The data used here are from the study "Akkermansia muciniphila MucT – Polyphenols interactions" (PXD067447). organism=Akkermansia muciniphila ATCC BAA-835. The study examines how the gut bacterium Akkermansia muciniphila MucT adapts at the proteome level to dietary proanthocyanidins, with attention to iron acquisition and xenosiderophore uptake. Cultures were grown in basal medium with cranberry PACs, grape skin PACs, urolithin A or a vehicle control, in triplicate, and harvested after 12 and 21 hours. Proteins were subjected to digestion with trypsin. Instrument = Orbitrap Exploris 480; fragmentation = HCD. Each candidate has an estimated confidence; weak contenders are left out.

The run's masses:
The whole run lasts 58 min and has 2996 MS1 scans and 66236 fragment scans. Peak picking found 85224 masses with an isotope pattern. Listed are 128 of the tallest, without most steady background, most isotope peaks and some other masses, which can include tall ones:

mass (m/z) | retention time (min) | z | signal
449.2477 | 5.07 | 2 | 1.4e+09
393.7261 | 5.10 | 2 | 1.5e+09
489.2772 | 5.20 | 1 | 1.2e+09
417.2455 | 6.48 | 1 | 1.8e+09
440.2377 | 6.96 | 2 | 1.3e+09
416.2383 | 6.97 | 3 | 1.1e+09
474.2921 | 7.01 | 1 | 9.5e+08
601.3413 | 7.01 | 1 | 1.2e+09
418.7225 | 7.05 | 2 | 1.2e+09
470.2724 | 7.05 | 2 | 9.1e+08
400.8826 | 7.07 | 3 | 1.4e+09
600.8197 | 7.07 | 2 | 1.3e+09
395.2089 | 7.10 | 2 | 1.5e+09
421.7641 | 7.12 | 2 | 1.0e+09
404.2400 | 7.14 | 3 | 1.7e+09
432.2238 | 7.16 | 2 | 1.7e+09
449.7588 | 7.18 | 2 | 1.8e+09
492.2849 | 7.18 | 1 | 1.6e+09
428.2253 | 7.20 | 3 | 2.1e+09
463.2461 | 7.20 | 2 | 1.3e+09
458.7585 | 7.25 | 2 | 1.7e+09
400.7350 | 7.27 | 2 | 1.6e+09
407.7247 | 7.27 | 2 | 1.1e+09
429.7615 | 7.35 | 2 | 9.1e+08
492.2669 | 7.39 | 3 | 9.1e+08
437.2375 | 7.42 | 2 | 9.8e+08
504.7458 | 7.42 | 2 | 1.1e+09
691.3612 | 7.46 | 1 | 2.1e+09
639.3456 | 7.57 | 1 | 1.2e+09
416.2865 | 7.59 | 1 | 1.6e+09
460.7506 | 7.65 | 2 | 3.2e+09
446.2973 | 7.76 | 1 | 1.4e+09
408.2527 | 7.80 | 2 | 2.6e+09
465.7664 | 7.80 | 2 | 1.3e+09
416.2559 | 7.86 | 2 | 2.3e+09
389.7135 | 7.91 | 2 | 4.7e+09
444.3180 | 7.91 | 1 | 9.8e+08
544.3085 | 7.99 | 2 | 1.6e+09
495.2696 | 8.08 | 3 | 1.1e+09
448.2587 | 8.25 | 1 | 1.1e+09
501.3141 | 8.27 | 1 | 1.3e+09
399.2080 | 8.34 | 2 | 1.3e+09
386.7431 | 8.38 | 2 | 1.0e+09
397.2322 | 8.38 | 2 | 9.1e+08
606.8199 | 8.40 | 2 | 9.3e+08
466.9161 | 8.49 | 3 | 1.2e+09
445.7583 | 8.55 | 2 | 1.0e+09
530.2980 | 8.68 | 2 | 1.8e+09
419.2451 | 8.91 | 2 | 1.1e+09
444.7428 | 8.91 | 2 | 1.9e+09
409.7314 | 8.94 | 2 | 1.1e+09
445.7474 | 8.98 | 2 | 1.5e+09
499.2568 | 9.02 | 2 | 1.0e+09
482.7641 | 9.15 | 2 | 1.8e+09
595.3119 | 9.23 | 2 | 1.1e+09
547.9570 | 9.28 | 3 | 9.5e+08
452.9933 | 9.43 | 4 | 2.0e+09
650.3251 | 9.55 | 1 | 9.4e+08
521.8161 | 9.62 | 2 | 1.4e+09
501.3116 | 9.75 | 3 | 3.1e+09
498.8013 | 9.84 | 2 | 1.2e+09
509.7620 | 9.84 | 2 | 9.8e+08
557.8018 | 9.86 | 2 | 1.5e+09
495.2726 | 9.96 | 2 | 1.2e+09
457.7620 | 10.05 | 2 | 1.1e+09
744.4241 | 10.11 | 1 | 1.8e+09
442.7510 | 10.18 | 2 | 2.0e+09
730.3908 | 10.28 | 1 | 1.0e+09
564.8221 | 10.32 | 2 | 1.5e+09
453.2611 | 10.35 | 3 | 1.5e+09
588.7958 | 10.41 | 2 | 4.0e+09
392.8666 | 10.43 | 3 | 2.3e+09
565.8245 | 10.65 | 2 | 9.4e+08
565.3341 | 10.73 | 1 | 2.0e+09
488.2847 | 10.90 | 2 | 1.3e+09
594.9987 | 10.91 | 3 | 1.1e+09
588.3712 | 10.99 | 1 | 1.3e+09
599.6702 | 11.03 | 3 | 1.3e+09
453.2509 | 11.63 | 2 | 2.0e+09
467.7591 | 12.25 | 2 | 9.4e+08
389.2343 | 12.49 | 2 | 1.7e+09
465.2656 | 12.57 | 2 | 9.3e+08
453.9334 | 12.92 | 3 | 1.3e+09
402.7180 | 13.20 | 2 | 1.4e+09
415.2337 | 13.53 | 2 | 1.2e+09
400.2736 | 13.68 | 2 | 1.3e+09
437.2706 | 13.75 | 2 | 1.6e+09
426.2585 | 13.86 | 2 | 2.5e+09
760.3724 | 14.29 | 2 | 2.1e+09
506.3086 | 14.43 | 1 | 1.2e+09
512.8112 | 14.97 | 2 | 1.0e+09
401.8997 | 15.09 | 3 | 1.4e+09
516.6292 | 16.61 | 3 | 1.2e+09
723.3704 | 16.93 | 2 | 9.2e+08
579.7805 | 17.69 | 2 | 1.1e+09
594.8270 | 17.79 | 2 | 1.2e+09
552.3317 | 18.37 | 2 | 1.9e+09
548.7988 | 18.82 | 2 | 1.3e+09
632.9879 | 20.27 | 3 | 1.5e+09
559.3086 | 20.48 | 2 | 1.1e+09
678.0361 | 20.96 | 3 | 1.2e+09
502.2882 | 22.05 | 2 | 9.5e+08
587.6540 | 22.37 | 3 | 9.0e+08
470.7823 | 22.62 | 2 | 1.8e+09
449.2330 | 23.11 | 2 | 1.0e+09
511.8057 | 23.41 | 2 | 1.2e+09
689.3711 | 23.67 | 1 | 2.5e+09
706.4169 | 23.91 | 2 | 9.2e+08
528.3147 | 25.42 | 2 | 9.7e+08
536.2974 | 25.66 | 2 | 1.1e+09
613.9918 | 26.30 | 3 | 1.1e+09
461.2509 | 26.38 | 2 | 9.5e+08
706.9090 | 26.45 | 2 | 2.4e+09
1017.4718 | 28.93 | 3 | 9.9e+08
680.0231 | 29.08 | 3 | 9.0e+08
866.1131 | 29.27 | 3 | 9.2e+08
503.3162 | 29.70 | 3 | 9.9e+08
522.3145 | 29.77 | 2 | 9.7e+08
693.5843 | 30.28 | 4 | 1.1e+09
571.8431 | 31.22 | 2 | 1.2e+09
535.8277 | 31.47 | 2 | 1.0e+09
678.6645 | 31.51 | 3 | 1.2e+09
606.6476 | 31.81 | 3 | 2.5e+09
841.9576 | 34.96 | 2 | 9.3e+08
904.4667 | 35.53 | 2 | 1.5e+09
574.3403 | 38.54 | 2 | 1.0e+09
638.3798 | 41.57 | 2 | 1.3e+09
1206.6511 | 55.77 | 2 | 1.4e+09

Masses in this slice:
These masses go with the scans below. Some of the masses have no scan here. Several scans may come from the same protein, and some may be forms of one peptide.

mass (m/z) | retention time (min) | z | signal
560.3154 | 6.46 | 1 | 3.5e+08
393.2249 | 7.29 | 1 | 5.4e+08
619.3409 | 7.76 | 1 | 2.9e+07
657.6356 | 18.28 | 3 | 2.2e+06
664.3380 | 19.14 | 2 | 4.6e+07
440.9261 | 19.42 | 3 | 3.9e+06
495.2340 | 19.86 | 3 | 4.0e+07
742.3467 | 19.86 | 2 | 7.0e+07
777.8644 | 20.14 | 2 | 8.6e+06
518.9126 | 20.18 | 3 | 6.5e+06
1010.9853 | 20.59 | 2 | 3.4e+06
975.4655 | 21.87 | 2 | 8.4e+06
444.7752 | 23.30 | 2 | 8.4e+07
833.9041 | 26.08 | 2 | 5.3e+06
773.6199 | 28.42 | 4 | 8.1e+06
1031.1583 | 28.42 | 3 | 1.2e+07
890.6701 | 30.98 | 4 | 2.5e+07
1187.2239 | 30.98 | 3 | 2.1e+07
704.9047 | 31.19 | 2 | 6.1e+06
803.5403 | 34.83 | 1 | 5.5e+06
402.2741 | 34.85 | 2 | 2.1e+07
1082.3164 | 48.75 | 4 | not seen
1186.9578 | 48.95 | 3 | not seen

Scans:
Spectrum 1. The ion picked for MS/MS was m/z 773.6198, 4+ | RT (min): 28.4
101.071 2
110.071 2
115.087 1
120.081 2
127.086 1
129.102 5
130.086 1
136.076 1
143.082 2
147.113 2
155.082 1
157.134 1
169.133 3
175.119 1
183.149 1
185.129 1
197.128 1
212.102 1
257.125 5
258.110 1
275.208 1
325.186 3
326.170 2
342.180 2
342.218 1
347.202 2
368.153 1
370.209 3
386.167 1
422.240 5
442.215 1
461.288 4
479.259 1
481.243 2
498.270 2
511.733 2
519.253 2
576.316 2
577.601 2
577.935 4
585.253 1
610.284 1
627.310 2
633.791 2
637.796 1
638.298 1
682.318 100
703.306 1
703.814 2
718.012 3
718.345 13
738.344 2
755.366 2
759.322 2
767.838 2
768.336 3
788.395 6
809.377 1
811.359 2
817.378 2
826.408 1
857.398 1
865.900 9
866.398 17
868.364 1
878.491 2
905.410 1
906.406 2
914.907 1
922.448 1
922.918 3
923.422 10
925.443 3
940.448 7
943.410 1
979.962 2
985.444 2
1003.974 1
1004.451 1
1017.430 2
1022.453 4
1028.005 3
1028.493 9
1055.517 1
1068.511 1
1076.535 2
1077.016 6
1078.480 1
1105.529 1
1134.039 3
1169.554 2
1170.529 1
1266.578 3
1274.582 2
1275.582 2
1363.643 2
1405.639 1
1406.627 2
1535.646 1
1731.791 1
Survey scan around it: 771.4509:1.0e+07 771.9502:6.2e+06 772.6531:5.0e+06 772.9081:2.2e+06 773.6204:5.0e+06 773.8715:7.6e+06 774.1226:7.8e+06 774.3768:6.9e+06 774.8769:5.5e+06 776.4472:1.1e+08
Marked peaks: b9-NH3 (866.40) | b10-NH3 (923.42) | y14(2+) (865.90) | b10 (940.45) | y6 (788.40) | b3 (257.13) | y1-H2O (129.10) | PPLN internal (422.24) | y3 (461.29) | y18(3+) (718.01) | y12(2+) iso1 (768.34) | y15(2+) (922.92) | PLN internal (325.19) | b4 (370.21) | y13(2+) (817.38) | y12(2+) (767.84) | y10 iso1 (1275.58) | PVE internal (326.17) | b7 (755.37) | y1 (147.11) | y10 (1274.58) | immonium H (110.07) | b5 (498.27) | b7-NH3 (738.34) | b2 (143.08) | y14(3+) (577.60) | y4 (576.32) | b6 (627.31) | y12-NH3(2+) (759.32) | immonium Q (101.07) | b5-NH3 (481.24) | a2 (115.09) | b8 (826.41) | b6-NH3 (610.28) | GGP internal (212.10) | immonium Y (136.08) | y11 (1405.64) | y2 (275.21) | b10-H2O (922.45) | y10(2+) iso1 (638.30) | y10(2+) (637.80) | y1-NH3 (130.09) | QEQ internal (386.17) | b8-NH3 (809.38)
Proposed peptides:
* AANLQEQAGGPPLNPVEMGYEHPDDWKK	99%
Likely interfering peptide: AIPPFPQDYGDATR/2 at m/z 774.38, with y1 (175.12) | b2 (185.13) | y3 (347.20) | y5 (519.25) | y6 (682.32) | y9 (1022.45) | y11 (1266.58)

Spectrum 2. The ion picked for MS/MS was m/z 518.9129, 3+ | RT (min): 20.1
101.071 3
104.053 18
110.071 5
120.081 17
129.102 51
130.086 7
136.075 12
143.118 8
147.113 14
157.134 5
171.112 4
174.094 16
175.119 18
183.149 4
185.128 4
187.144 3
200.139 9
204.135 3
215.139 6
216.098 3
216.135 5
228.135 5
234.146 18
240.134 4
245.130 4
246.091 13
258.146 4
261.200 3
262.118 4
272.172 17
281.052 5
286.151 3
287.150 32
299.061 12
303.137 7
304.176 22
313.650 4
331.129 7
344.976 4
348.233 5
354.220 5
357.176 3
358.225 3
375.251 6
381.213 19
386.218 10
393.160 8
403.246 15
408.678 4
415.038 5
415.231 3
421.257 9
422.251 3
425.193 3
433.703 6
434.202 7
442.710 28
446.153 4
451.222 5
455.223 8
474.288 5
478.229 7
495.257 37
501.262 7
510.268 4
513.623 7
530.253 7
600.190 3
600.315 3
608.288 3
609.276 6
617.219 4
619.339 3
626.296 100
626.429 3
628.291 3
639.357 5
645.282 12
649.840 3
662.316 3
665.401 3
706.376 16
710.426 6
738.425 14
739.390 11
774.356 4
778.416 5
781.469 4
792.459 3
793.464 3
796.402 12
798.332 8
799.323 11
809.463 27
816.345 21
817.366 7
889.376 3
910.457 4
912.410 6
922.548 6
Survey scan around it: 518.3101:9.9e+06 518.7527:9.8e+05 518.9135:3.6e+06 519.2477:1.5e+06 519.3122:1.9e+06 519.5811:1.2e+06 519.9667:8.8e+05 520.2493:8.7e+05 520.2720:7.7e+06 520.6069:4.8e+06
Marked peaks: y5 (626.30) | y1-H2O (129.10) | y4 (495.26) | b8 (816.35) | y3 (381.21) | immonium M (104.05) | y2 (234.15) | immonium F (120.08) | y1 (147.11) | b6 (645.28) | y7 (796.40) | y6 (739.39) | b8-NH3 (799.32) | b2 (200.14) | b8-H2O (798.33) | MNF internal (393.16) | b5 (530.25) | y1-NH3 (130.09) | y4-NH3 (478.23) | y5-NH3 (609.28) | b9-NH3 (912.41) | y2-H2O (216.14) | TNDD internal (446.15) | b8(2+) (408.68) | y5(2+) (313.65) | y8 (910.46) | y5-H2O (608.29) | b4 (415.23)
Proposed peptides:
* AKTNDDNGLMNFSK	99%

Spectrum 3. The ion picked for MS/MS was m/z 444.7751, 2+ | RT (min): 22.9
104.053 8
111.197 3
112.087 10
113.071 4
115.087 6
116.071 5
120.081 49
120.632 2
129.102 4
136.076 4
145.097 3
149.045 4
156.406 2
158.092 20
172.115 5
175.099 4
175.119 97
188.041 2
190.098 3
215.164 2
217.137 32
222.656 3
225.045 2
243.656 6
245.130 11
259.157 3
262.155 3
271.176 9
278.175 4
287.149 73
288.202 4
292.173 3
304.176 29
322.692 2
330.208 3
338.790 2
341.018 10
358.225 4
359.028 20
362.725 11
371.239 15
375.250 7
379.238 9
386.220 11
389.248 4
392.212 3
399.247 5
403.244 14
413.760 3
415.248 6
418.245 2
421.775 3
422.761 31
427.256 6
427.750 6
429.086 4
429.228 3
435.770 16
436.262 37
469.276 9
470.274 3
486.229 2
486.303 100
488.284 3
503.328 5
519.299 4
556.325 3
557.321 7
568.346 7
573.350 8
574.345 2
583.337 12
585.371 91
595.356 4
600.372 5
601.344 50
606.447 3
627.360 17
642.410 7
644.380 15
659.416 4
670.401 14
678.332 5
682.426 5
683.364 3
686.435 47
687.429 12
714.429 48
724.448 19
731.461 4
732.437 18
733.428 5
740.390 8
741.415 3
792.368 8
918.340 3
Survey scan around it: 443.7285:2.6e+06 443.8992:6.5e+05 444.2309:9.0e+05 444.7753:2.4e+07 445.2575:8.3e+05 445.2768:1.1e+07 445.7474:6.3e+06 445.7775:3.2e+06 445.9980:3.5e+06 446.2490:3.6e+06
Marked peaks: y4 (486.30) | y1 (175.12) | y5 (585.37) | b2-NH3 (287.15) | b5 (601.34) | immonium F (120.08) | b6 (714.43) | a6 (686.44) | precursor-NH3(2+) (436.26) | b2 (304.18) | y1-NH3 (158.09) | y6-NH3 (724.45) | precursor-H2O(2+) (435.77) | y6(2+) (371.24) | b3 (403.24) | b5-H2O (583.34) | b3-NH3 (386.22) | y6-NH3(2+) (362.73) | immonium R-NH3 (112.09) | y4-NH3 (469.28) | y2-NH3 (271.18) | a5 (573.35) | a3 (375.25) | y5-NH3 (568.35) | y4(2+) (243.66) | y3 (389.25) | y2 (288.20) | b5-H2O(2+) (292.17)
Proposed peptides:
* FRVPTLR	99%

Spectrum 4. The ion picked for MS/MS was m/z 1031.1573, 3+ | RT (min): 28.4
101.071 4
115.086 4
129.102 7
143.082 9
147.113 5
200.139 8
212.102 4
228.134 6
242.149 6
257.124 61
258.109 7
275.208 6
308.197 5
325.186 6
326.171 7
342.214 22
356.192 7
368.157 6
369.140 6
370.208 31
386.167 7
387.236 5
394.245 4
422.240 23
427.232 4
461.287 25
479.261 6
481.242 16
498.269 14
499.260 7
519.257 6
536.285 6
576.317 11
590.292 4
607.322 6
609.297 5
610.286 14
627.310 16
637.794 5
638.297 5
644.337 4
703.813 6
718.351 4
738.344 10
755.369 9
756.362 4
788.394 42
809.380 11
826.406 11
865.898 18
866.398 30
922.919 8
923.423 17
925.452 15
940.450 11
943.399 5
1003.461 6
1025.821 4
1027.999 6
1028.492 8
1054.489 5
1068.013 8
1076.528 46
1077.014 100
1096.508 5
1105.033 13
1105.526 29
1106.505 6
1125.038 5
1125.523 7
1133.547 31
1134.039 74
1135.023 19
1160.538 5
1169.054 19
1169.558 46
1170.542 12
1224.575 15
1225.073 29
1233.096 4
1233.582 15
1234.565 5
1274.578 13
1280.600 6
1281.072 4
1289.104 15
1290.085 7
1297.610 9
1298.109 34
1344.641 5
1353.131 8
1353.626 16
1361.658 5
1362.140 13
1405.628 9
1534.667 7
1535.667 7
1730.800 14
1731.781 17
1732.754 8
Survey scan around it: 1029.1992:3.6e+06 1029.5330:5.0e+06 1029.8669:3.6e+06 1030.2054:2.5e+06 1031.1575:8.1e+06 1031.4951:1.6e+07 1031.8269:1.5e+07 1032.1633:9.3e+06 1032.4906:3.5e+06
The same neutral mass as scan 1, in a different charge state and at about the same time. Recurring here: that scan's y3, y4, y6, y10, y10(2+), y11, y14(2+) and y15(2+).
Marked peaks: y20(2+) iso1 (1134.04) | b3 (257.12) | y21(2+) iso1 (1169.56) | y6 (788.39) | y20(2+) (1133.55) | b4 (370.21) | b9-NH3 (866.40) | y19(2+) iso1 (1105.53) | y22-NH3(2+) iso1 (1225.07) | y3 (461.29) | PPLN internal (422.24) | a4 (342.21) | y21(2+) (1169.05) | y14(2+) (865.90) | b10-NH3 (923.42) | b6 (627.31) | y24-NH3(2+) iso1 (1353.63) | b5-NH3 (481.24) | y22-NH3(2+) (1224.58) | y7 (925.45) | y23-NH3(2+) (1289.10) | y14 (1730.80) | b5 (498.27) | b6-NH3 (610.29) | y10 (1274.58) | y19(2+) (1105.03) | b8-NH3 (809.38) | b8 (826.41) | b10 (940.45) | y4 (576.32) | b7-NH3 (738.34) | y11 (1405.63) | y23(2+) (1297.61) | b7 (755.37) | b2 (143.08) | y15(2+) (922.92) | NL-CO internal (200.14) | y24-NH3(2+) (1353.13) | QEQ internal (386.17) | QE internal (258.11) | y12 iso1 (1535.67) | NLQ internal (356.19) | y1-H2O (129.10) | y12 (1534.67) | PVE internal (326.17) | NL internal (228.13) | PLN internal (325.19) | y2 (275.21) | LQ internal (242.15) | QEQ-H2O internal (368.16) | PPL internal (308.20) | y21-NH3(2+) (1160.54) | y8 (1054.49) | y10(2+) iso1 (638.30) | b6-H2O (609.30) | y1 (147.11) | y19-NH3(2+) (1096.51) | y10(2+) (637.79) | immonium Q (101.07) | a2 (115.09) | ANLQ internal (427.23) | y22(2+) (1233.10) | NP internal (212.10)
Proposed peptides:
* AANLQEQAGGPPLNPVEMGYEHPDDWKK	99%

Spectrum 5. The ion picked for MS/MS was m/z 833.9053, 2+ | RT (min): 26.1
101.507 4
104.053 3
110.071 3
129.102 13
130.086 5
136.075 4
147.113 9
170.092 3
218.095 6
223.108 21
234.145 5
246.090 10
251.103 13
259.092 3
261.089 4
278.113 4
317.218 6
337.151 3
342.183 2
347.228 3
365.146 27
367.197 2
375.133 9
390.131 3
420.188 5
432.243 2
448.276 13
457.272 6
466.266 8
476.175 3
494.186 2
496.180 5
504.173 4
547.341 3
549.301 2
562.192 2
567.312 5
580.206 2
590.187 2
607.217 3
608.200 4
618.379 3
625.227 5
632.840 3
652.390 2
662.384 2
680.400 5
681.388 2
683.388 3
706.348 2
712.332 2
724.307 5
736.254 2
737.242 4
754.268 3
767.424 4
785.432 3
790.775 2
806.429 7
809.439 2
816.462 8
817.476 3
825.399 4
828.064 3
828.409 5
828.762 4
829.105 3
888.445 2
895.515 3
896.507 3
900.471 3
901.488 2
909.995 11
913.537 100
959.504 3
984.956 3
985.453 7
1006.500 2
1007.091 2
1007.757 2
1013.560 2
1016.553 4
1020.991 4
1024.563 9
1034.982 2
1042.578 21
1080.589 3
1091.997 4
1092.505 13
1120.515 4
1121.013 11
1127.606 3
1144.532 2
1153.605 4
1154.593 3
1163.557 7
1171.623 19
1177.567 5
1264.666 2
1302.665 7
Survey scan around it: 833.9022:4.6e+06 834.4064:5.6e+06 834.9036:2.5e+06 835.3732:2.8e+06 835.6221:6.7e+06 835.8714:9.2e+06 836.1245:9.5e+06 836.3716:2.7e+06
Marked peaks: y9 (913.54) | b3 (365.15) | a2 (223.11) | y10 (1042.58) | y11 (1171.62) | b2 (251.10) | y4 (448.28) | y1-H2O (129.10) | NM internal (246.09) | y1 (147.11) | y10-H2O (1024.56) | NME internal (375.13) | PPTAV internal (466.27) | y12 (1302.67) | y9(2+) (457.27) | NM-CO internal (218.10) | y2 (234.15) | b5 (625.23) | PPTAVT internal (567.31) | y1-NH3 (130.09) | b4 (496.18) | YN internal (278.11) | b5-NH3 (608.20) | immonium Y (136.08) | y11-H2O (1153.61) | b6-NH3 (737.24) | precursor-NH3(2+) (825.40) | ME internal (261.09) | NMEE internal (504.17) | MEE internal (390.13) | a3 (337.15) | b5-H2O (607.22) | immonium M (104.05) | EE internal (259.09) | y9-H2O (895.52) | y9-NH3 (896.51) | y6 (618.38) | b6 (754.27) | y11-NH3 (1154.59) | y5 (547.34) | y3 (347.23) | PPTA internal (367.20) | b6-H2O (736.25)
Proposed peptides:
* SYNMEEPPTAVTLSK	99%

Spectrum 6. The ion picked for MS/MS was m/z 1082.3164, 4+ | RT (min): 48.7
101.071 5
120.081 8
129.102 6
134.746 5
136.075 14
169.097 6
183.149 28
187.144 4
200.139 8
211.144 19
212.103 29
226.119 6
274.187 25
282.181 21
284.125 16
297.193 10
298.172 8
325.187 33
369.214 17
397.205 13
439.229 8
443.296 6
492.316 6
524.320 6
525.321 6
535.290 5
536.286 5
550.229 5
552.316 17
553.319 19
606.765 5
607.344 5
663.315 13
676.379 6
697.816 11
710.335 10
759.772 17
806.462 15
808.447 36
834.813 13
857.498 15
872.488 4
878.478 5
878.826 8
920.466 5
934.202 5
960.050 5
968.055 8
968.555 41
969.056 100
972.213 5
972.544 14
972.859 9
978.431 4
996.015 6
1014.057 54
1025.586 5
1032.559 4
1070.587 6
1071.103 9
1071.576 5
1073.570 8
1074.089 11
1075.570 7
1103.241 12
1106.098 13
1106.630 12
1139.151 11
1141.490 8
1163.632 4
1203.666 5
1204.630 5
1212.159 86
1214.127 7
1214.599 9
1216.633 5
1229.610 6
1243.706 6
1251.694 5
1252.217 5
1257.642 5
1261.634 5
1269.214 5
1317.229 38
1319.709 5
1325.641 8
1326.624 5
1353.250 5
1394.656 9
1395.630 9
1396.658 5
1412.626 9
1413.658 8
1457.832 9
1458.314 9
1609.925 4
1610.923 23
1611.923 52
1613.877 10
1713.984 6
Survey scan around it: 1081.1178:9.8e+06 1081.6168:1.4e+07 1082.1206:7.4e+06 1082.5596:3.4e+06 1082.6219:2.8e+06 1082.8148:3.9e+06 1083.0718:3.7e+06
Marked peaks: y22(2+) (1212.16) | y18(2+) (1014.06) | y24(2+) (1317.23) | y22(3+) (808.45) | y2 (274.19) | PLA internal (282.18) | ALSP internal (369.21) | PDA internal (284.13) | y15(2+) (857.50) | y27(3+) iso1 (972.54) | immonium Y (136.08) | b6 (663.32) | IPDA internal (397.21) | y20(2+) (1106.10) | PAK internal (297.19) | b13 (1412.63) | y27(2+) (1457.83) | b13-H2O (1394.66) | immonium F (120.08) | b10 (1141.49) | PLAPI internal (492.32) | y15 (1713.98) | y19(2+) (1070.59) | y18(3+) (676.38) | y22-NH3(2+) (1203.67) | y24(3+) (878.48) | PIPDAL internal (607.34) | y27(3+) (972.21) | b9 (978.43) | y21(2+) (1163.63)
Proposed peptides:
* IFGDMVGEEYALSPLAPIPDALPTDPAKVALGYKLFHDVR	90%
Likely interfering peptide: NLPNIPGTIEALAALETPKAK/2 at m/z 1081.12, with b3 (325.19) | b4 (439.23) | y4 (443.30) | b5 (552.32) | y16 (1609.93)

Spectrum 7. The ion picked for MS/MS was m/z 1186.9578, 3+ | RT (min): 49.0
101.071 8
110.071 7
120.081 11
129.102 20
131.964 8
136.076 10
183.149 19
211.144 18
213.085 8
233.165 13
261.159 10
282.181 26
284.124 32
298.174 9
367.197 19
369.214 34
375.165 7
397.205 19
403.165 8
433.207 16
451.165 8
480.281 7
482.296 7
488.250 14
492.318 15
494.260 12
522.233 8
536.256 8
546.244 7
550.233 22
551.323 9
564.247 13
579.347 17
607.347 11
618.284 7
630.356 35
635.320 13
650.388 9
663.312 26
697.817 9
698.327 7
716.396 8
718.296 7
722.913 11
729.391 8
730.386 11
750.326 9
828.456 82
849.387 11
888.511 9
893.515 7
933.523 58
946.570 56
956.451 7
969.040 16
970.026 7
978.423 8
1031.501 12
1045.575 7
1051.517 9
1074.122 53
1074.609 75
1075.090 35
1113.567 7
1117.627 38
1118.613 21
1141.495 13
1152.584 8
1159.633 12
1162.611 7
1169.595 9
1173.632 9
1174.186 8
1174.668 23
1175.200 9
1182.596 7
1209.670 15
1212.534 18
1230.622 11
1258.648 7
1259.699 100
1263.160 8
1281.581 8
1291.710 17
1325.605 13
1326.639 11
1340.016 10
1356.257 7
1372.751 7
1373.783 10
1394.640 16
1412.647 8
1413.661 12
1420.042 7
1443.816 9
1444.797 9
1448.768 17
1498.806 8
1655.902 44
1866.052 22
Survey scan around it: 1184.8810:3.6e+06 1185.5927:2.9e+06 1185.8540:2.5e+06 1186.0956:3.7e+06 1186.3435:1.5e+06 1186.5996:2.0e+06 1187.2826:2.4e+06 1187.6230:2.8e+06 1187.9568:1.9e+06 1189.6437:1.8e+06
Relative to scan 6, this peptide measures about 767.38 Da lighter. Shared peaks include scan 6's b6, b9, b10 and b13. Moved by the same mass, divided by the ion's charge: that scan's y18(2+) to 630.36 (y12(2+) here), y22(2+) to 828.46 (y16(2+) here), y24(2+) to 933.52 (y18(2+) here), y27(2+) to 1074.12 (y21(2+) here).
Marked peaks: y12 (1259.70) | y16(2+) (828.46) | y18(2+) (933.52) | y9 (946.57) | y21(2+) (1074.12) | y16 (1655.90) | y22(2+) (1117.63) | y12(2+) (630.36) | ALSP internal (369.21) | PDA internal (284.12) | b6 (663.31) | PLA internal (282.18) | y18 (1866.05) | y1-H2O (129.10) | PL-CO internal (183.15) | y3 (367.20) | b11 (1212.53) | PL internal (211.14) | y28(2+) (1448.77) | b4 (433.21) | y19(2+) (969.04) | b13-H2O (1394.64) | y24(2+) (1209.67) | PLAPI internal (492.32) | b5 (564.25) | a6 (635.32) | b10 (1141.50) | a2 (233.17) | b12 (1325.61) | PIPDA internal (494.26) | b13 iso1 (1413.66) | b8 (849.39) | immonium F (120.08) | PIPDAL internal (607.35) | b2 (261.16) | immonium Y (136.08) | y6 (650.39) | y14 (1443.82) | y5 (551.32) | LSP internal (298.17) | a5 (536.26) | FGDM internal (451.17) | b9 (978.42) | b13 (1412.65) | y23(2+) (1174.19) | PD internal (213.09) | GDMV internal (403.17) | y4 (480.28) | b5-H2O (546.24)
Proposed peptides:
* IFGDMVGEEYALSPLAPIPDALPTDPAKVALGYK	99%

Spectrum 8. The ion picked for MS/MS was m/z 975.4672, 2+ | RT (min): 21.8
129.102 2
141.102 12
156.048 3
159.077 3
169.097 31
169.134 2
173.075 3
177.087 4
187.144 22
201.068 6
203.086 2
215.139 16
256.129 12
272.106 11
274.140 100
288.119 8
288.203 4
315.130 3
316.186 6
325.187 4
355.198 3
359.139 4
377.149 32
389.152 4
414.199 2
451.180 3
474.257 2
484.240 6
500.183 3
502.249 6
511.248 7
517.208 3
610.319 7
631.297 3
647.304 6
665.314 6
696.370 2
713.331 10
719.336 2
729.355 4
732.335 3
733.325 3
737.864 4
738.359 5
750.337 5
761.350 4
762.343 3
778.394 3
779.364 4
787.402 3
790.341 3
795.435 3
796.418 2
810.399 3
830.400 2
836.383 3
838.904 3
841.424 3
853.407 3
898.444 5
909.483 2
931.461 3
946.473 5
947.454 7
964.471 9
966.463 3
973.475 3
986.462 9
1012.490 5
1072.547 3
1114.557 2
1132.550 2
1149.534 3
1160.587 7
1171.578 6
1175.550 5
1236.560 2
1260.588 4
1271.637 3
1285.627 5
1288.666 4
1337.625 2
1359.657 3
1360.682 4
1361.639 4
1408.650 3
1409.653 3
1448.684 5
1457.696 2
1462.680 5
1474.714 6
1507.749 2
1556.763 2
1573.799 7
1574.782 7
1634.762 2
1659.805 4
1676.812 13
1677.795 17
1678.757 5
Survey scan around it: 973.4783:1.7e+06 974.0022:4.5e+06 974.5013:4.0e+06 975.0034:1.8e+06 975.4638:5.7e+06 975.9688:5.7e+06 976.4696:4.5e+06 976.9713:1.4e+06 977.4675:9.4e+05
Marked peaks: y3 (274.14) | y4 (377.15) | PA internal (169.10) | a2 (187.14) | b2 (215.14) | b16 (1676.81) | y3-H2O (256.13) | PA-CO internal (141.10) | CPA internal (272.11) | b9 (964.47) | y10 (986.46) | TGE internal (288.12) | b11 (1160.59) | b9-NH3 (947.45) | PVQGE internal (511.25) | PVQGEV internal (610.32) | b15 (1573.80) | y12 (1171.58) | b5 (502.25) | CP internal (201.07) | b14 (1474.71) | b6-H2O (647.30) | b5-H2O (484.24) | b6 (665.31) | b3 (316.19) | b14(2+) iso1 (738.36) | b9-H2O (946.47) | y14 (1448.68) | y13 (1285.63) | y2 (177.09) | y4-H2O (359.14) | PVQ internal (325.19) | b7-H2O (761.35) | b14(2+) (737.86) | b12 (1288.67) | b14-NH3(2+) (729.36) | GEVC internal (389.15) | b7 (779.36) | b8 (836.38) | y2-H2O (159.08) | precursor-H2O(2+) (966.46) | TGEY internal (451.18) | CP-CO internal (173.08) | b15-H2O(2+) (778.39) | b7-NH3 (762.34) | QGE internal (315.13) | b16(2+) (838.90) | b12-NH3 (1271.64) | b4-H2O (355.20) | y8 (790.34) | b15(2+) (787.40) | VC internal (203.09) | b16-NH3(2+) (830.40) | y16 (1634.76) | a5 (474.26) | b14-NH3 (1457.70) | y11 (1114.56) | VQGE internal (414.20) | b15-NH3 (1556.76)
Proposed peptides:
* TLTGEYNGKPVQGEVCPAS	99%

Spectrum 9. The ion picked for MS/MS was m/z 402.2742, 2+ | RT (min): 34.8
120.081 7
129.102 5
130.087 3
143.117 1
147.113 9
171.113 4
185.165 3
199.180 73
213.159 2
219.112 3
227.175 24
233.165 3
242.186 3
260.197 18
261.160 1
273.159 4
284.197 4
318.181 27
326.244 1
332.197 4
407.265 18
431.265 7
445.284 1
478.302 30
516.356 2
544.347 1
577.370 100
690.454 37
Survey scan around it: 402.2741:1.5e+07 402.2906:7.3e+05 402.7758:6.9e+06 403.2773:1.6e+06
Marked peaks: y5 (577.37) | a2 (199.18) | y6 (690.45) | y4 (478.30) | VAF internal (318.18) | b2 (227.18) | y2 (260.20) | y3 (407.27) | y1 (147.11) | LVAF internal (431.27) | immonium F (120.08) | y1-H2O (129.10) | VA internal (171.11) | AFL internal (332.20) | LVA internal (284.20) | AF internal (219.11) | y1-NH3 (130.09) | y2-H2O (242.19) | FL-CO internal (233.17) | LV-CO internal (185.17) | LV internal (213.16) | a5 (516.36) | b5 (544.35) | b3 (326.24) | VA-CO internal (143.12) | FL internal (261.16)
Proposed peptides:
* LLVAFLK	99%

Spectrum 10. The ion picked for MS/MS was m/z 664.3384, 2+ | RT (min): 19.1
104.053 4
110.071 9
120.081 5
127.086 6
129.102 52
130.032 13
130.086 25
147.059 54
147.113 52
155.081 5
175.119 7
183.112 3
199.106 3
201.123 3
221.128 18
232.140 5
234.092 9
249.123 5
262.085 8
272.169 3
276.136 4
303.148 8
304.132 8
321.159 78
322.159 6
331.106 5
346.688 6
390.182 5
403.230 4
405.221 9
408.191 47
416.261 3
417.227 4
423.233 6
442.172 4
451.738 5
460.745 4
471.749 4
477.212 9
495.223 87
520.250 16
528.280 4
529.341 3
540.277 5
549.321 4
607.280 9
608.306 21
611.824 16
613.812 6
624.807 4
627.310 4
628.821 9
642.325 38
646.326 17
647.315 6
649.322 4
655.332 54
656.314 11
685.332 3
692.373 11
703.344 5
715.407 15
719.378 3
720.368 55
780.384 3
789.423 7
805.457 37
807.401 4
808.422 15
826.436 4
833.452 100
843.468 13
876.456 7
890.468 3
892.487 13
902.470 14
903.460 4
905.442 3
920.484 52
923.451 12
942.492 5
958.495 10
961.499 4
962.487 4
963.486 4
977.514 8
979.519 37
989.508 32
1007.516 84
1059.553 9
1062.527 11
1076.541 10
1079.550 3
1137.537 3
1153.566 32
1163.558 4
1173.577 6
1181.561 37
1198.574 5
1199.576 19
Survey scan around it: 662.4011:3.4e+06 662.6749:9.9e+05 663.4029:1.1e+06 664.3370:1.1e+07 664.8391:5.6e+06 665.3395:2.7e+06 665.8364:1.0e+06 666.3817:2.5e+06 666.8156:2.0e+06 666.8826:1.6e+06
Marked peaks: no assignments
Proposed peptides: no peptide assigned

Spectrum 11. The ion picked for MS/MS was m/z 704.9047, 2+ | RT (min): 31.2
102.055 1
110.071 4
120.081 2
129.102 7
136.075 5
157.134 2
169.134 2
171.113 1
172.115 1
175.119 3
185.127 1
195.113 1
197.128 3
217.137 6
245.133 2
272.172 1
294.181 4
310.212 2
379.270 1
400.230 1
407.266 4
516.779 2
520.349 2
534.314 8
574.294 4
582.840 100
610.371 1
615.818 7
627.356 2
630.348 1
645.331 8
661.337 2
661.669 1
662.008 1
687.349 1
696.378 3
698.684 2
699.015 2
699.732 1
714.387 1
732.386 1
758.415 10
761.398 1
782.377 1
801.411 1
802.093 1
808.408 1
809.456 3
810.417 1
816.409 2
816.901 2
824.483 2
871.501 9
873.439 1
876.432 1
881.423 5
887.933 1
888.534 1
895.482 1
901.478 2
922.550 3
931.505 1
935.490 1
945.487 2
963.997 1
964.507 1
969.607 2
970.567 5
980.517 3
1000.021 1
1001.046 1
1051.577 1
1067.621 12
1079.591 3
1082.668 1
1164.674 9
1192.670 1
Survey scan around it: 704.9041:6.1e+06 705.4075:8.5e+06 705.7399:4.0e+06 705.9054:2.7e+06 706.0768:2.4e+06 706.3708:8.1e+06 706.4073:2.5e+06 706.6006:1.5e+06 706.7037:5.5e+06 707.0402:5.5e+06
Marked peaks: y11(2+) (582.84) | y10 (1067.62) | y7 (758.42) | y11 (1164.67) | y8 (871.50) | y10(2+) (534.31) | y6 (645.33) | a2 (217.14) | y9 (970.57) | PPV internal (294.18) | y5 (574.29) | IPPV internal (407.27) | y1 (175.12) | PV internal (197.13) | b9 (922.55) | PV-CO internal (169.13) | PVI internal (310.21) | PPVIL internal (520.35) | LA-CO internal (157.13) | b2 (245.13) | y2 (272.17) | PP internal (195.11) | LA internal (185.13)
Proposed peptides:
* MIPPVILASQSPR	99%

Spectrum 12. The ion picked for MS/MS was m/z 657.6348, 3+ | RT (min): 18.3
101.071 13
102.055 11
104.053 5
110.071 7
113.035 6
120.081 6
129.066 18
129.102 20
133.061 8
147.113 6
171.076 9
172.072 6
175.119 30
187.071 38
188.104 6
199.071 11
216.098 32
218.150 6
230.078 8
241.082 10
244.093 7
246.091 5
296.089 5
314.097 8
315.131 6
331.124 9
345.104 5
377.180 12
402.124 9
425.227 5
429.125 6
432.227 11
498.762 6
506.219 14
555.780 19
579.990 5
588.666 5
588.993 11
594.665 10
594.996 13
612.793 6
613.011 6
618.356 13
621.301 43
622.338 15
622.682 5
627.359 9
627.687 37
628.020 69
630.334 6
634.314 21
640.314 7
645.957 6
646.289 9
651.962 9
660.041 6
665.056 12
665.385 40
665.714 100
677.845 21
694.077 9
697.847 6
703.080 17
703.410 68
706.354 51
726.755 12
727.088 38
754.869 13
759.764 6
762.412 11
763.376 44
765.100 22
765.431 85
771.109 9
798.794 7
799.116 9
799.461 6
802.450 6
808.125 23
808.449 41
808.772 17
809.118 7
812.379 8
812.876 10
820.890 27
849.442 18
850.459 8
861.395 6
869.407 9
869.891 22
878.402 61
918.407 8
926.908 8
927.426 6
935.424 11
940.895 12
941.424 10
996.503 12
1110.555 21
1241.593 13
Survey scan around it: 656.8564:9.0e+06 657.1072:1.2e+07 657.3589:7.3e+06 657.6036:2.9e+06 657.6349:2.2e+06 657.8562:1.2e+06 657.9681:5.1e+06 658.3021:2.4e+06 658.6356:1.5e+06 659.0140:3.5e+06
Marked peaks: y15(2+) (878.40) | y12(2+) (706.35) | y13(2+) (763.38) | y10(2+) (621.30) | b2 (216.10) | y1 (175.12) | y14(2+) (820.89) | y15-NH3(2+) (869.89) | y11(2+) (677.85) | y9 (1110.56) | y5 (634.31) | y9(2+) (555.78) | y7 (849.44) | y4 (506.22) | y10 (1241.59) | y13-NH3(2+) (754.87) | y8 (996.50) | y3 (377.18) | y6 (762.41) | y16(2+) (935.42) | immonium E (102.06) | b2-NH3 (199.07) | y14-NH3(2+) iso1 (812.88) | b3 (331.12) | precursor-NH3(3+) (651.96) | y15-H2O(2+) (869.41) | DDNG internal (402.12) | b3-NH3 (314.10) | y16-NH3(2+) (926.91) | y14-NH3(2+) (812.38) | b4-NH3 (429.13) | immonium F (120.08) | y8(2+) (498.76) | a2 (188.10) | y10-NH3(2+) (612.79) | y12-NH3(2+) (697.85) | y7(2+) (425.23) | NDD internal (345.10) | immonium M (104.05)
Proposed peptides:
* TNDDNGLMNFSKKESDR	99%

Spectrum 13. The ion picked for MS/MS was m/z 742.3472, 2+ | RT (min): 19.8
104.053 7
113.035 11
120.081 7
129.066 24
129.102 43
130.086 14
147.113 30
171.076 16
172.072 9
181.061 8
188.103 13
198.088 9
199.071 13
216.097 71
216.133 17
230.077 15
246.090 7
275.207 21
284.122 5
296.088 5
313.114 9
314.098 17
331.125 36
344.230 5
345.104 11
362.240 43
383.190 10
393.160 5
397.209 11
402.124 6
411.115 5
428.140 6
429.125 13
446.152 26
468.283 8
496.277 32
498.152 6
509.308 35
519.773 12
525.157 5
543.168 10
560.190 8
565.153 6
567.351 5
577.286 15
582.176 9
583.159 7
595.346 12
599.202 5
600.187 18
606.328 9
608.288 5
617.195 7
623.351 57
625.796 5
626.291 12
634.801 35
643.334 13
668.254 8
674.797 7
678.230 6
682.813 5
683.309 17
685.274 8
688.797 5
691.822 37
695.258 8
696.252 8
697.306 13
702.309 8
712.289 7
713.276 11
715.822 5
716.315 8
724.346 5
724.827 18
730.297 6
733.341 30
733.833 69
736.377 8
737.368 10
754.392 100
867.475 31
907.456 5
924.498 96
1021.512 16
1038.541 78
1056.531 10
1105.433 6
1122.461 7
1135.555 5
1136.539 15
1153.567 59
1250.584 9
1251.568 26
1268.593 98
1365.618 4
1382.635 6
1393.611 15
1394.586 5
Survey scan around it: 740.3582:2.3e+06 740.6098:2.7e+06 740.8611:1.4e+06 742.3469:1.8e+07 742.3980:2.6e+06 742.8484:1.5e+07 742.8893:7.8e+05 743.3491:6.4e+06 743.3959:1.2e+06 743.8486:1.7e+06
Relative to scan 12, this peptide measures about 487.20 Da lighter. The peaks in common include scan 12's b2 and b3. Shifted by that mass: that scan's y5 to 147.11 (y1 here), y6 to 275.21 (y2 here), y7 to 362.24 (y3 here), y8 to 509.31 (y4 here), y9 to 623.35 (y5 here).
Marked peaks: y6 (754.39) | y11 (1268.59) | y8 (924.50) | y9 (1038.54) | b2 (216.10) | precursor-NH3(2+) (733.83) | y10 (1153.57) | y5 (623.35) | y1-H2O (129.10) | y3 (362.24) | y12(2+) (691.82) | b3 (331.13) | y11(2+) (634.80) | y4 (509.31) | y7 (867.48) | y1 (147.11) | precursor-H2O(2+) (733.34) | b4 (446.15) | y11-NH3 (1251.57) | y2 (275.21) | b6-NH3 (600.19) | b3-NH3 (314.10) | SK internal (216.13) | y12-NH3(2+) (683.31) | y9-NH3 (1021.51) | y10(2+) (577.29) | ND internal (230.08) | y10-NH3 (1136.54) | y1-NH3 (130.09) | b4-NH3 (429.13) | a2 (188.10) | b2-NH3 (199.07) | y9(2+) (519.77) | y11-NH3(2+) (626.29) | b7-NH3 (713.28) | NDD internal (345.10) | y6-NH3 (737.37) | b5-NH3 (543.17) | y11-H2O (1250.58) | NG internal (172.07) | y5-NH3 (606.33) | b3-H2O (313.11) | b2-H2O (198.09) | a7 (702.31) | y6-H2O (736.38) | b5 (560.19) | immonium M (104.05) | immonium F (120.08) | b10 (1122.46) | MN internal (246.09) | b7-H2O (712.29) | b4-H2O (428.14) | DDNG internal (402.12) | y12 (1382.64) | b7 (730.30) | b10-NH3 (1105.43) | b6-H2O (599.20) | MNF internal (393.16) | y3-H2O (344.23) | y10-H2O (1135.56) | y12-H2O(2+) (682.81) | y11-H2O(2+) (625.80) | y12-NH3 (1365.62)
Proposed peptides:
* TNDDNGLMNFSKK	99%

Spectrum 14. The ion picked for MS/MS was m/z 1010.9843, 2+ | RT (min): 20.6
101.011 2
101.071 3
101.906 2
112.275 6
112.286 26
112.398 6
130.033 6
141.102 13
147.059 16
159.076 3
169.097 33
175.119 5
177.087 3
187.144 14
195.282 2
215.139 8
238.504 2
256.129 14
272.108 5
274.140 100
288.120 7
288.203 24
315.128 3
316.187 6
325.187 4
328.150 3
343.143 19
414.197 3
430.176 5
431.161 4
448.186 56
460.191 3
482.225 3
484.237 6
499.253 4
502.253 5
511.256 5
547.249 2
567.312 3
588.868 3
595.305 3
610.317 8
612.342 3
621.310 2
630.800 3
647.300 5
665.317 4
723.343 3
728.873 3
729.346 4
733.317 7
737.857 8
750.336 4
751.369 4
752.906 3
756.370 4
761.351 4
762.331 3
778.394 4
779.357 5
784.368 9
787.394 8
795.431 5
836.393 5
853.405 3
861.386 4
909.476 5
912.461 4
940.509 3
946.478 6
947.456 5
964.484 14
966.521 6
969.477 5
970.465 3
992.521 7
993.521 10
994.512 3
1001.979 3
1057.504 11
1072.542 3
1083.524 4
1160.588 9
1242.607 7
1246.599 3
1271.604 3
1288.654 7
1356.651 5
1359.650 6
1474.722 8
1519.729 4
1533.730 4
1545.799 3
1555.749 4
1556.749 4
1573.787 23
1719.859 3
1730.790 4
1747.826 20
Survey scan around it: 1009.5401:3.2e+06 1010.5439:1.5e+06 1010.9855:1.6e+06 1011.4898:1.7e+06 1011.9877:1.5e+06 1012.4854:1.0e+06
Against scan 8, the neutral mass is about 71.03 Da heavier. Recurring here: that scan's b11, b12, b14, b14(2+), b15, b15(2+), y2 and y3. Moved by the same mass: scan 8's b16 to 1747.83, y4 to 448.19, y8 to 861.39, y10 to 1057.50, y12 to 1242.61.
Marked peaks: y3 (274.14) | y4 (448.19) | PA internal (169.10) | b15 (1573.79) | b16 (1747.83) | C[+71.0371]PA internal (343.14) | b9 (964.48) | y3-H2O (256.13) | a2 (187.14) | PA-CO internal (141.10) | y10 (1057.50) | b11 (1160.59) | b2 (215.14) | PVQGEV internal (610.32) | b14(2+) (737.86) | b15(2+) (787.39) | b14 (1474.72) | y12 (1242.61) | y7 (733.32) | TGE internal (288.12) | b12 (1288.65) | b5-H2O (484.24) | b9-H2O (946.48) | b3 (316.19) | b5 (502.25) | b9-NH3 (947.46) | b7 (779.36) | b8 (836.39) | y13 (1356.65) | b6-H2O (647.30) | C[+71.0371]P internal (272.11) | y4-H2O (430.18) | b15-NH3 (1556.75) | y14 (1519.73) | b16-NH3 (1730.79) | b15-H2O(2+) (778.39) | b14-NH3(2+) (729.35) | y14-H2O(2+) (751.37) | PVQ internal (325.19) | b15-H2O (1555.75) | b6 (665.32) | b7-H2O (761.35) | y8 (861.39) | a15 (1545.80) | y2-H2O (159.08) | y16(2+) (853.41) | b12-NH3 (1271.60) | QGE internal (315.13) | y2 (177.09) | immonium Q (101.07) | precursor-H2O(2+) (1001.98) | VQGE internal (414.20) | b7-NH3 (762.33) | y5 (547.25)
Proposed peptides:
* TLTGEYNGKPVQGEVC[+71.0371]PAS	90%

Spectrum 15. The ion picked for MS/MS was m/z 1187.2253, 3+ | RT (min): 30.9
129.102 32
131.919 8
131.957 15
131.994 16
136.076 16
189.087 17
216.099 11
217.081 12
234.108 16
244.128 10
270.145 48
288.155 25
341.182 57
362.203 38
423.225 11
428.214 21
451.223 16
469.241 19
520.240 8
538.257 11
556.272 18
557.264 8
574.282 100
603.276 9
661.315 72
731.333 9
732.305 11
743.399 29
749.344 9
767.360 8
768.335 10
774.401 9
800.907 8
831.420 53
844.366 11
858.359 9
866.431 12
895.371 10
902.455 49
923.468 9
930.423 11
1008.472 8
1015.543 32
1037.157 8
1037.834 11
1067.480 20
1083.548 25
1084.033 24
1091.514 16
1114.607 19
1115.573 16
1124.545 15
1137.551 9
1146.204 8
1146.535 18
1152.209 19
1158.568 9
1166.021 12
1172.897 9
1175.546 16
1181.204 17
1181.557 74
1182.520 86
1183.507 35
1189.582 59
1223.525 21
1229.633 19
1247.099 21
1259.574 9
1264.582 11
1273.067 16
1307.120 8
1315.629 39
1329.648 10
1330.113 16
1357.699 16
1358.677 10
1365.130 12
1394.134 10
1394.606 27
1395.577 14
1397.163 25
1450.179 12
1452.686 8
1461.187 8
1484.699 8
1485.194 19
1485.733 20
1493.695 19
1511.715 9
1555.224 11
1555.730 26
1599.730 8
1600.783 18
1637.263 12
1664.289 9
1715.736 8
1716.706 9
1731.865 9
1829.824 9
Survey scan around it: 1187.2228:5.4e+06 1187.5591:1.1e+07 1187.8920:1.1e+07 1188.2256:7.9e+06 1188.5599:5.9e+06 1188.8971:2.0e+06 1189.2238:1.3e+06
Marked peaks: y5 (574.28) | b10 (1182.52) | precursor-NH3(3+) (1181.56) | y6 (661.32) | y22(2+) (1189.58) | PDK internal (341.18) | y8 (831.42) | y9 (902.46) | b3-H2O (270.15) | y24(2+) (1315.63) | y3 (362.20) | y10 (1015.54) | y14(2+) (743.40) | b12 (1394.61) | y28(2+) iso1 (1555.73) | b3 (288.16) | y20(2+) (1083.55) | y25(2+) (1397.16) | b21(2+) (1223.53) | SPDK internal (428.21) | y23(2+) (1247.10) | b9 (1067.48) | y12 (1229.63) | PDKQ internal (469.24) | y11 (1114.61) | b27-NH3(2+) (1485.19) | b27(2+) (1493.70) | y5-H2O (556.27) | precursor-H2O(3+) (1181.20) | b2 (189.09) | b4 (451.22) | b22(2+) (1273.07) | immonium Y (136.08) | y29(3+) (1091.51) | y2 (234.11) | y13 (1357.70) | b24(2+) (1365.13) | y16(2+) (866.43) | y2-NH3 (217.08) | b26(2+) (1450.18) | b20(2+) (1166.02) | y28(2+) (1555.22) | a4 (423.23) | y2-H2O (216.10) | b5 (538.26) | b8 (930.42) | DK internal (244.13) | y27(2+) (1511.72) | b7-H2O (749.34) | y16 (1731.87) | y7 (774.40) | b15(2+) (858.36) | y26-NH3(2+) (1452.69) | y24-NH3(2+) (1307.12) | b27-H2O(2+) (1484.70) | b15 (1715.74) | b7 (767.36) | b5-H2O (520.24) | b29(2+) (1599.73) | y26(2+) (1461.19) | y15(2+) (800.91) | y5-NH3 (557.26)
Proposed peptides:
* TSVYSTQYHDPDTGYIMDKQDVLAGLSPDKQS	99%

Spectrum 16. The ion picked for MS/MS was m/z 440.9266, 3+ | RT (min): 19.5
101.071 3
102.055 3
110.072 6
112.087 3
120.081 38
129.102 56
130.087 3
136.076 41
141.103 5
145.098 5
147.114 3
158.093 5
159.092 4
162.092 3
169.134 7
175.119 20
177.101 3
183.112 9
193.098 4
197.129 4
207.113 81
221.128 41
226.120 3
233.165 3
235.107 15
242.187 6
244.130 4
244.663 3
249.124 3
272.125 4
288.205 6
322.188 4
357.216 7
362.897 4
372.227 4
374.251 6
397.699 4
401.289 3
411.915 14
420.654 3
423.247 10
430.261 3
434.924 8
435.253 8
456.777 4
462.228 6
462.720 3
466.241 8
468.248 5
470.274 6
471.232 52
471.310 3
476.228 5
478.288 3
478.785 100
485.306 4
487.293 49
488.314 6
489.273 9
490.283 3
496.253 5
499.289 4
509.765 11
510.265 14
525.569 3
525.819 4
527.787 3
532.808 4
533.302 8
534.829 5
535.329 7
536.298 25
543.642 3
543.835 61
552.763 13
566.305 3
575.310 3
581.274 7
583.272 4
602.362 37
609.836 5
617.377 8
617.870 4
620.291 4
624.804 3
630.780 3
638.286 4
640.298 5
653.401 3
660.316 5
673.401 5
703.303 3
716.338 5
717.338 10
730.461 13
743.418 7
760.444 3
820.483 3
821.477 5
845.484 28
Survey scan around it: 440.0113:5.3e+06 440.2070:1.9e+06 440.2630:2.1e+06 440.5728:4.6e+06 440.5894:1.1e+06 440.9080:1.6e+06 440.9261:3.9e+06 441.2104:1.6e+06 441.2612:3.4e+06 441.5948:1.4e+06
Marked peaks: y9-NH3(2+) (478.79) | a2 (207.11) | y10(2+) (543.84) | y9(2+) (487.29) | immonium F (120.08) | y6 (602.36) | y8 (845.48) | y1 (175.12) | b2 (235.11) | y11(3+) (411.92) | y7 (730.46) | y8(2+) (423.25) | y11(2+) (617.38) | precursor-H2O(3+) (434.92) | precursor-NH3(3+) (435.25) | y7-NH3(2+) (357.22) | y10-NH3(2+) (535.33) | y4 (488.31) | LK internal (242.19) | y2 (288.21) | y1-NH3 (158.09) | y10-H2O(2+) (534.83) | KD internal (244.13) | LKDK internal (485.31) | KDK internal (372.23) | y3 (401.29) | y9-H2O(2+) (478.29) | immonium R-NH3 (112.09) | y4(2+) (244.66)
Proposed peptides:
* SFLKDKGGSLLR	99%

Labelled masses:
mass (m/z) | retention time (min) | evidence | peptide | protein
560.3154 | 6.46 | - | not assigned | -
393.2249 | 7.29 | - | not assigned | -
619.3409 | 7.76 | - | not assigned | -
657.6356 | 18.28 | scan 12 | TNDDNGLMNFSKKESDR | Cytochrome-c peroxidase (B2UR32)
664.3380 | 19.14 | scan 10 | not assigned | -
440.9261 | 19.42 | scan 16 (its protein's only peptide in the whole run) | SFLKDKGGSLLR | Uncharacterized protein (B2UNK6) (rests on one peptide)
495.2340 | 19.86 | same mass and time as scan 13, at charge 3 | TNDDNGLMNFSKK | Cytochrome-c peroxidase (B2UR32)
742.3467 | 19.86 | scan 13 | TNDDNGLMNFSKK | Cytochrome-c peroxidase (B2UR32)
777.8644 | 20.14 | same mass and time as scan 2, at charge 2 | AKTNDDNGLMNFSK | Cytochrome-c peroxidase (B2UR32)
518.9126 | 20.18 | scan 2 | AKTNDDNGLMNFSK | Cytochrome-c peroxidase (B2UR32)
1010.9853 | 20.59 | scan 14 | TLTGEYNGKPVQGEVC[+71.0371]PAS | Cytochrome-c peroxidase (B2UR32)
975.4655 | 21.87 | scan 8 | TLTGEYNGKPVQGEVCPAS | Cytochrome-c peroxidase (B2UR32)
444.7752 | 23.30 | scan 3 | FRVPTLR | Cytochrome-c peroxidase (B2UR32)
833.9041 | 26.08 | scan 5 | SYNMEEPPTAVTLSK | Cytochrome-c peroxidase (B2UR32)
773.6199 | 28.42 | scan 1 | AANLQEQAGGPPLNPVEMGYEHPDDWKK | Cytochrome-c peroxidase (B2UR32)
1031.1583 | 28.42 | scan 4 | AANLQEQAGGPPLNPVEMGYEHPDDWKK | Cytochrome-c peroxidase (B2UR32)
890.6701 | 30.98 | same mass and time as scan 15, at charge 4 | TSVYSTQYHDPDTGYIMDKQDVLAGLSPDKQS | Uncharacterized protein (B2UP04)
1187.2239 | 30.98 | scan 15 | TSVYSTQYHDPDTGYIMDKQDVLAGLSPDKQS | Uncharacterized protein (B2UP04)
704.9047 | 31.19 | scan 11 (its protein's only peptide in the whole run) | MIPPVILASQSPR | Amuc_0586 (rests on one peptide)
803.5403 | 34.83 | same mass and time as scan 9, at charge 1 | LLVAFLK | Cytochrome-c peroxidase (B2UR32)
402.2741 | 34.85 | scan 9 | LLVAFLK | Cytochrome-c peroxidase (B2UR32)
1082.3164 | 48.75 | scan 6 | IFGDMVGEEYALSPLAPIPDALPTDPAKVALGYKLFHDVR | Cytochrome-c peroxidase (B2UR32)
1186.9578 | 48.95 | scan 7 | IFGDMVGEEYALSPLAPIPDALPTDPAKVALGYK | Cytochrome-c peroxidase (B2UR32)

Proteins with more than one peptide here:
- Scans 1, 2, 3, 4, 5, 6, 7, 8, 9, 12, 13 and 14: 10 peptides of Cytochrome-c peroxidase (Amuc_1091, B2UR32). These scans cover residues 86-100, 143-182, 238-265, 366-384, 387-393 and 434-459 of its 459 residues.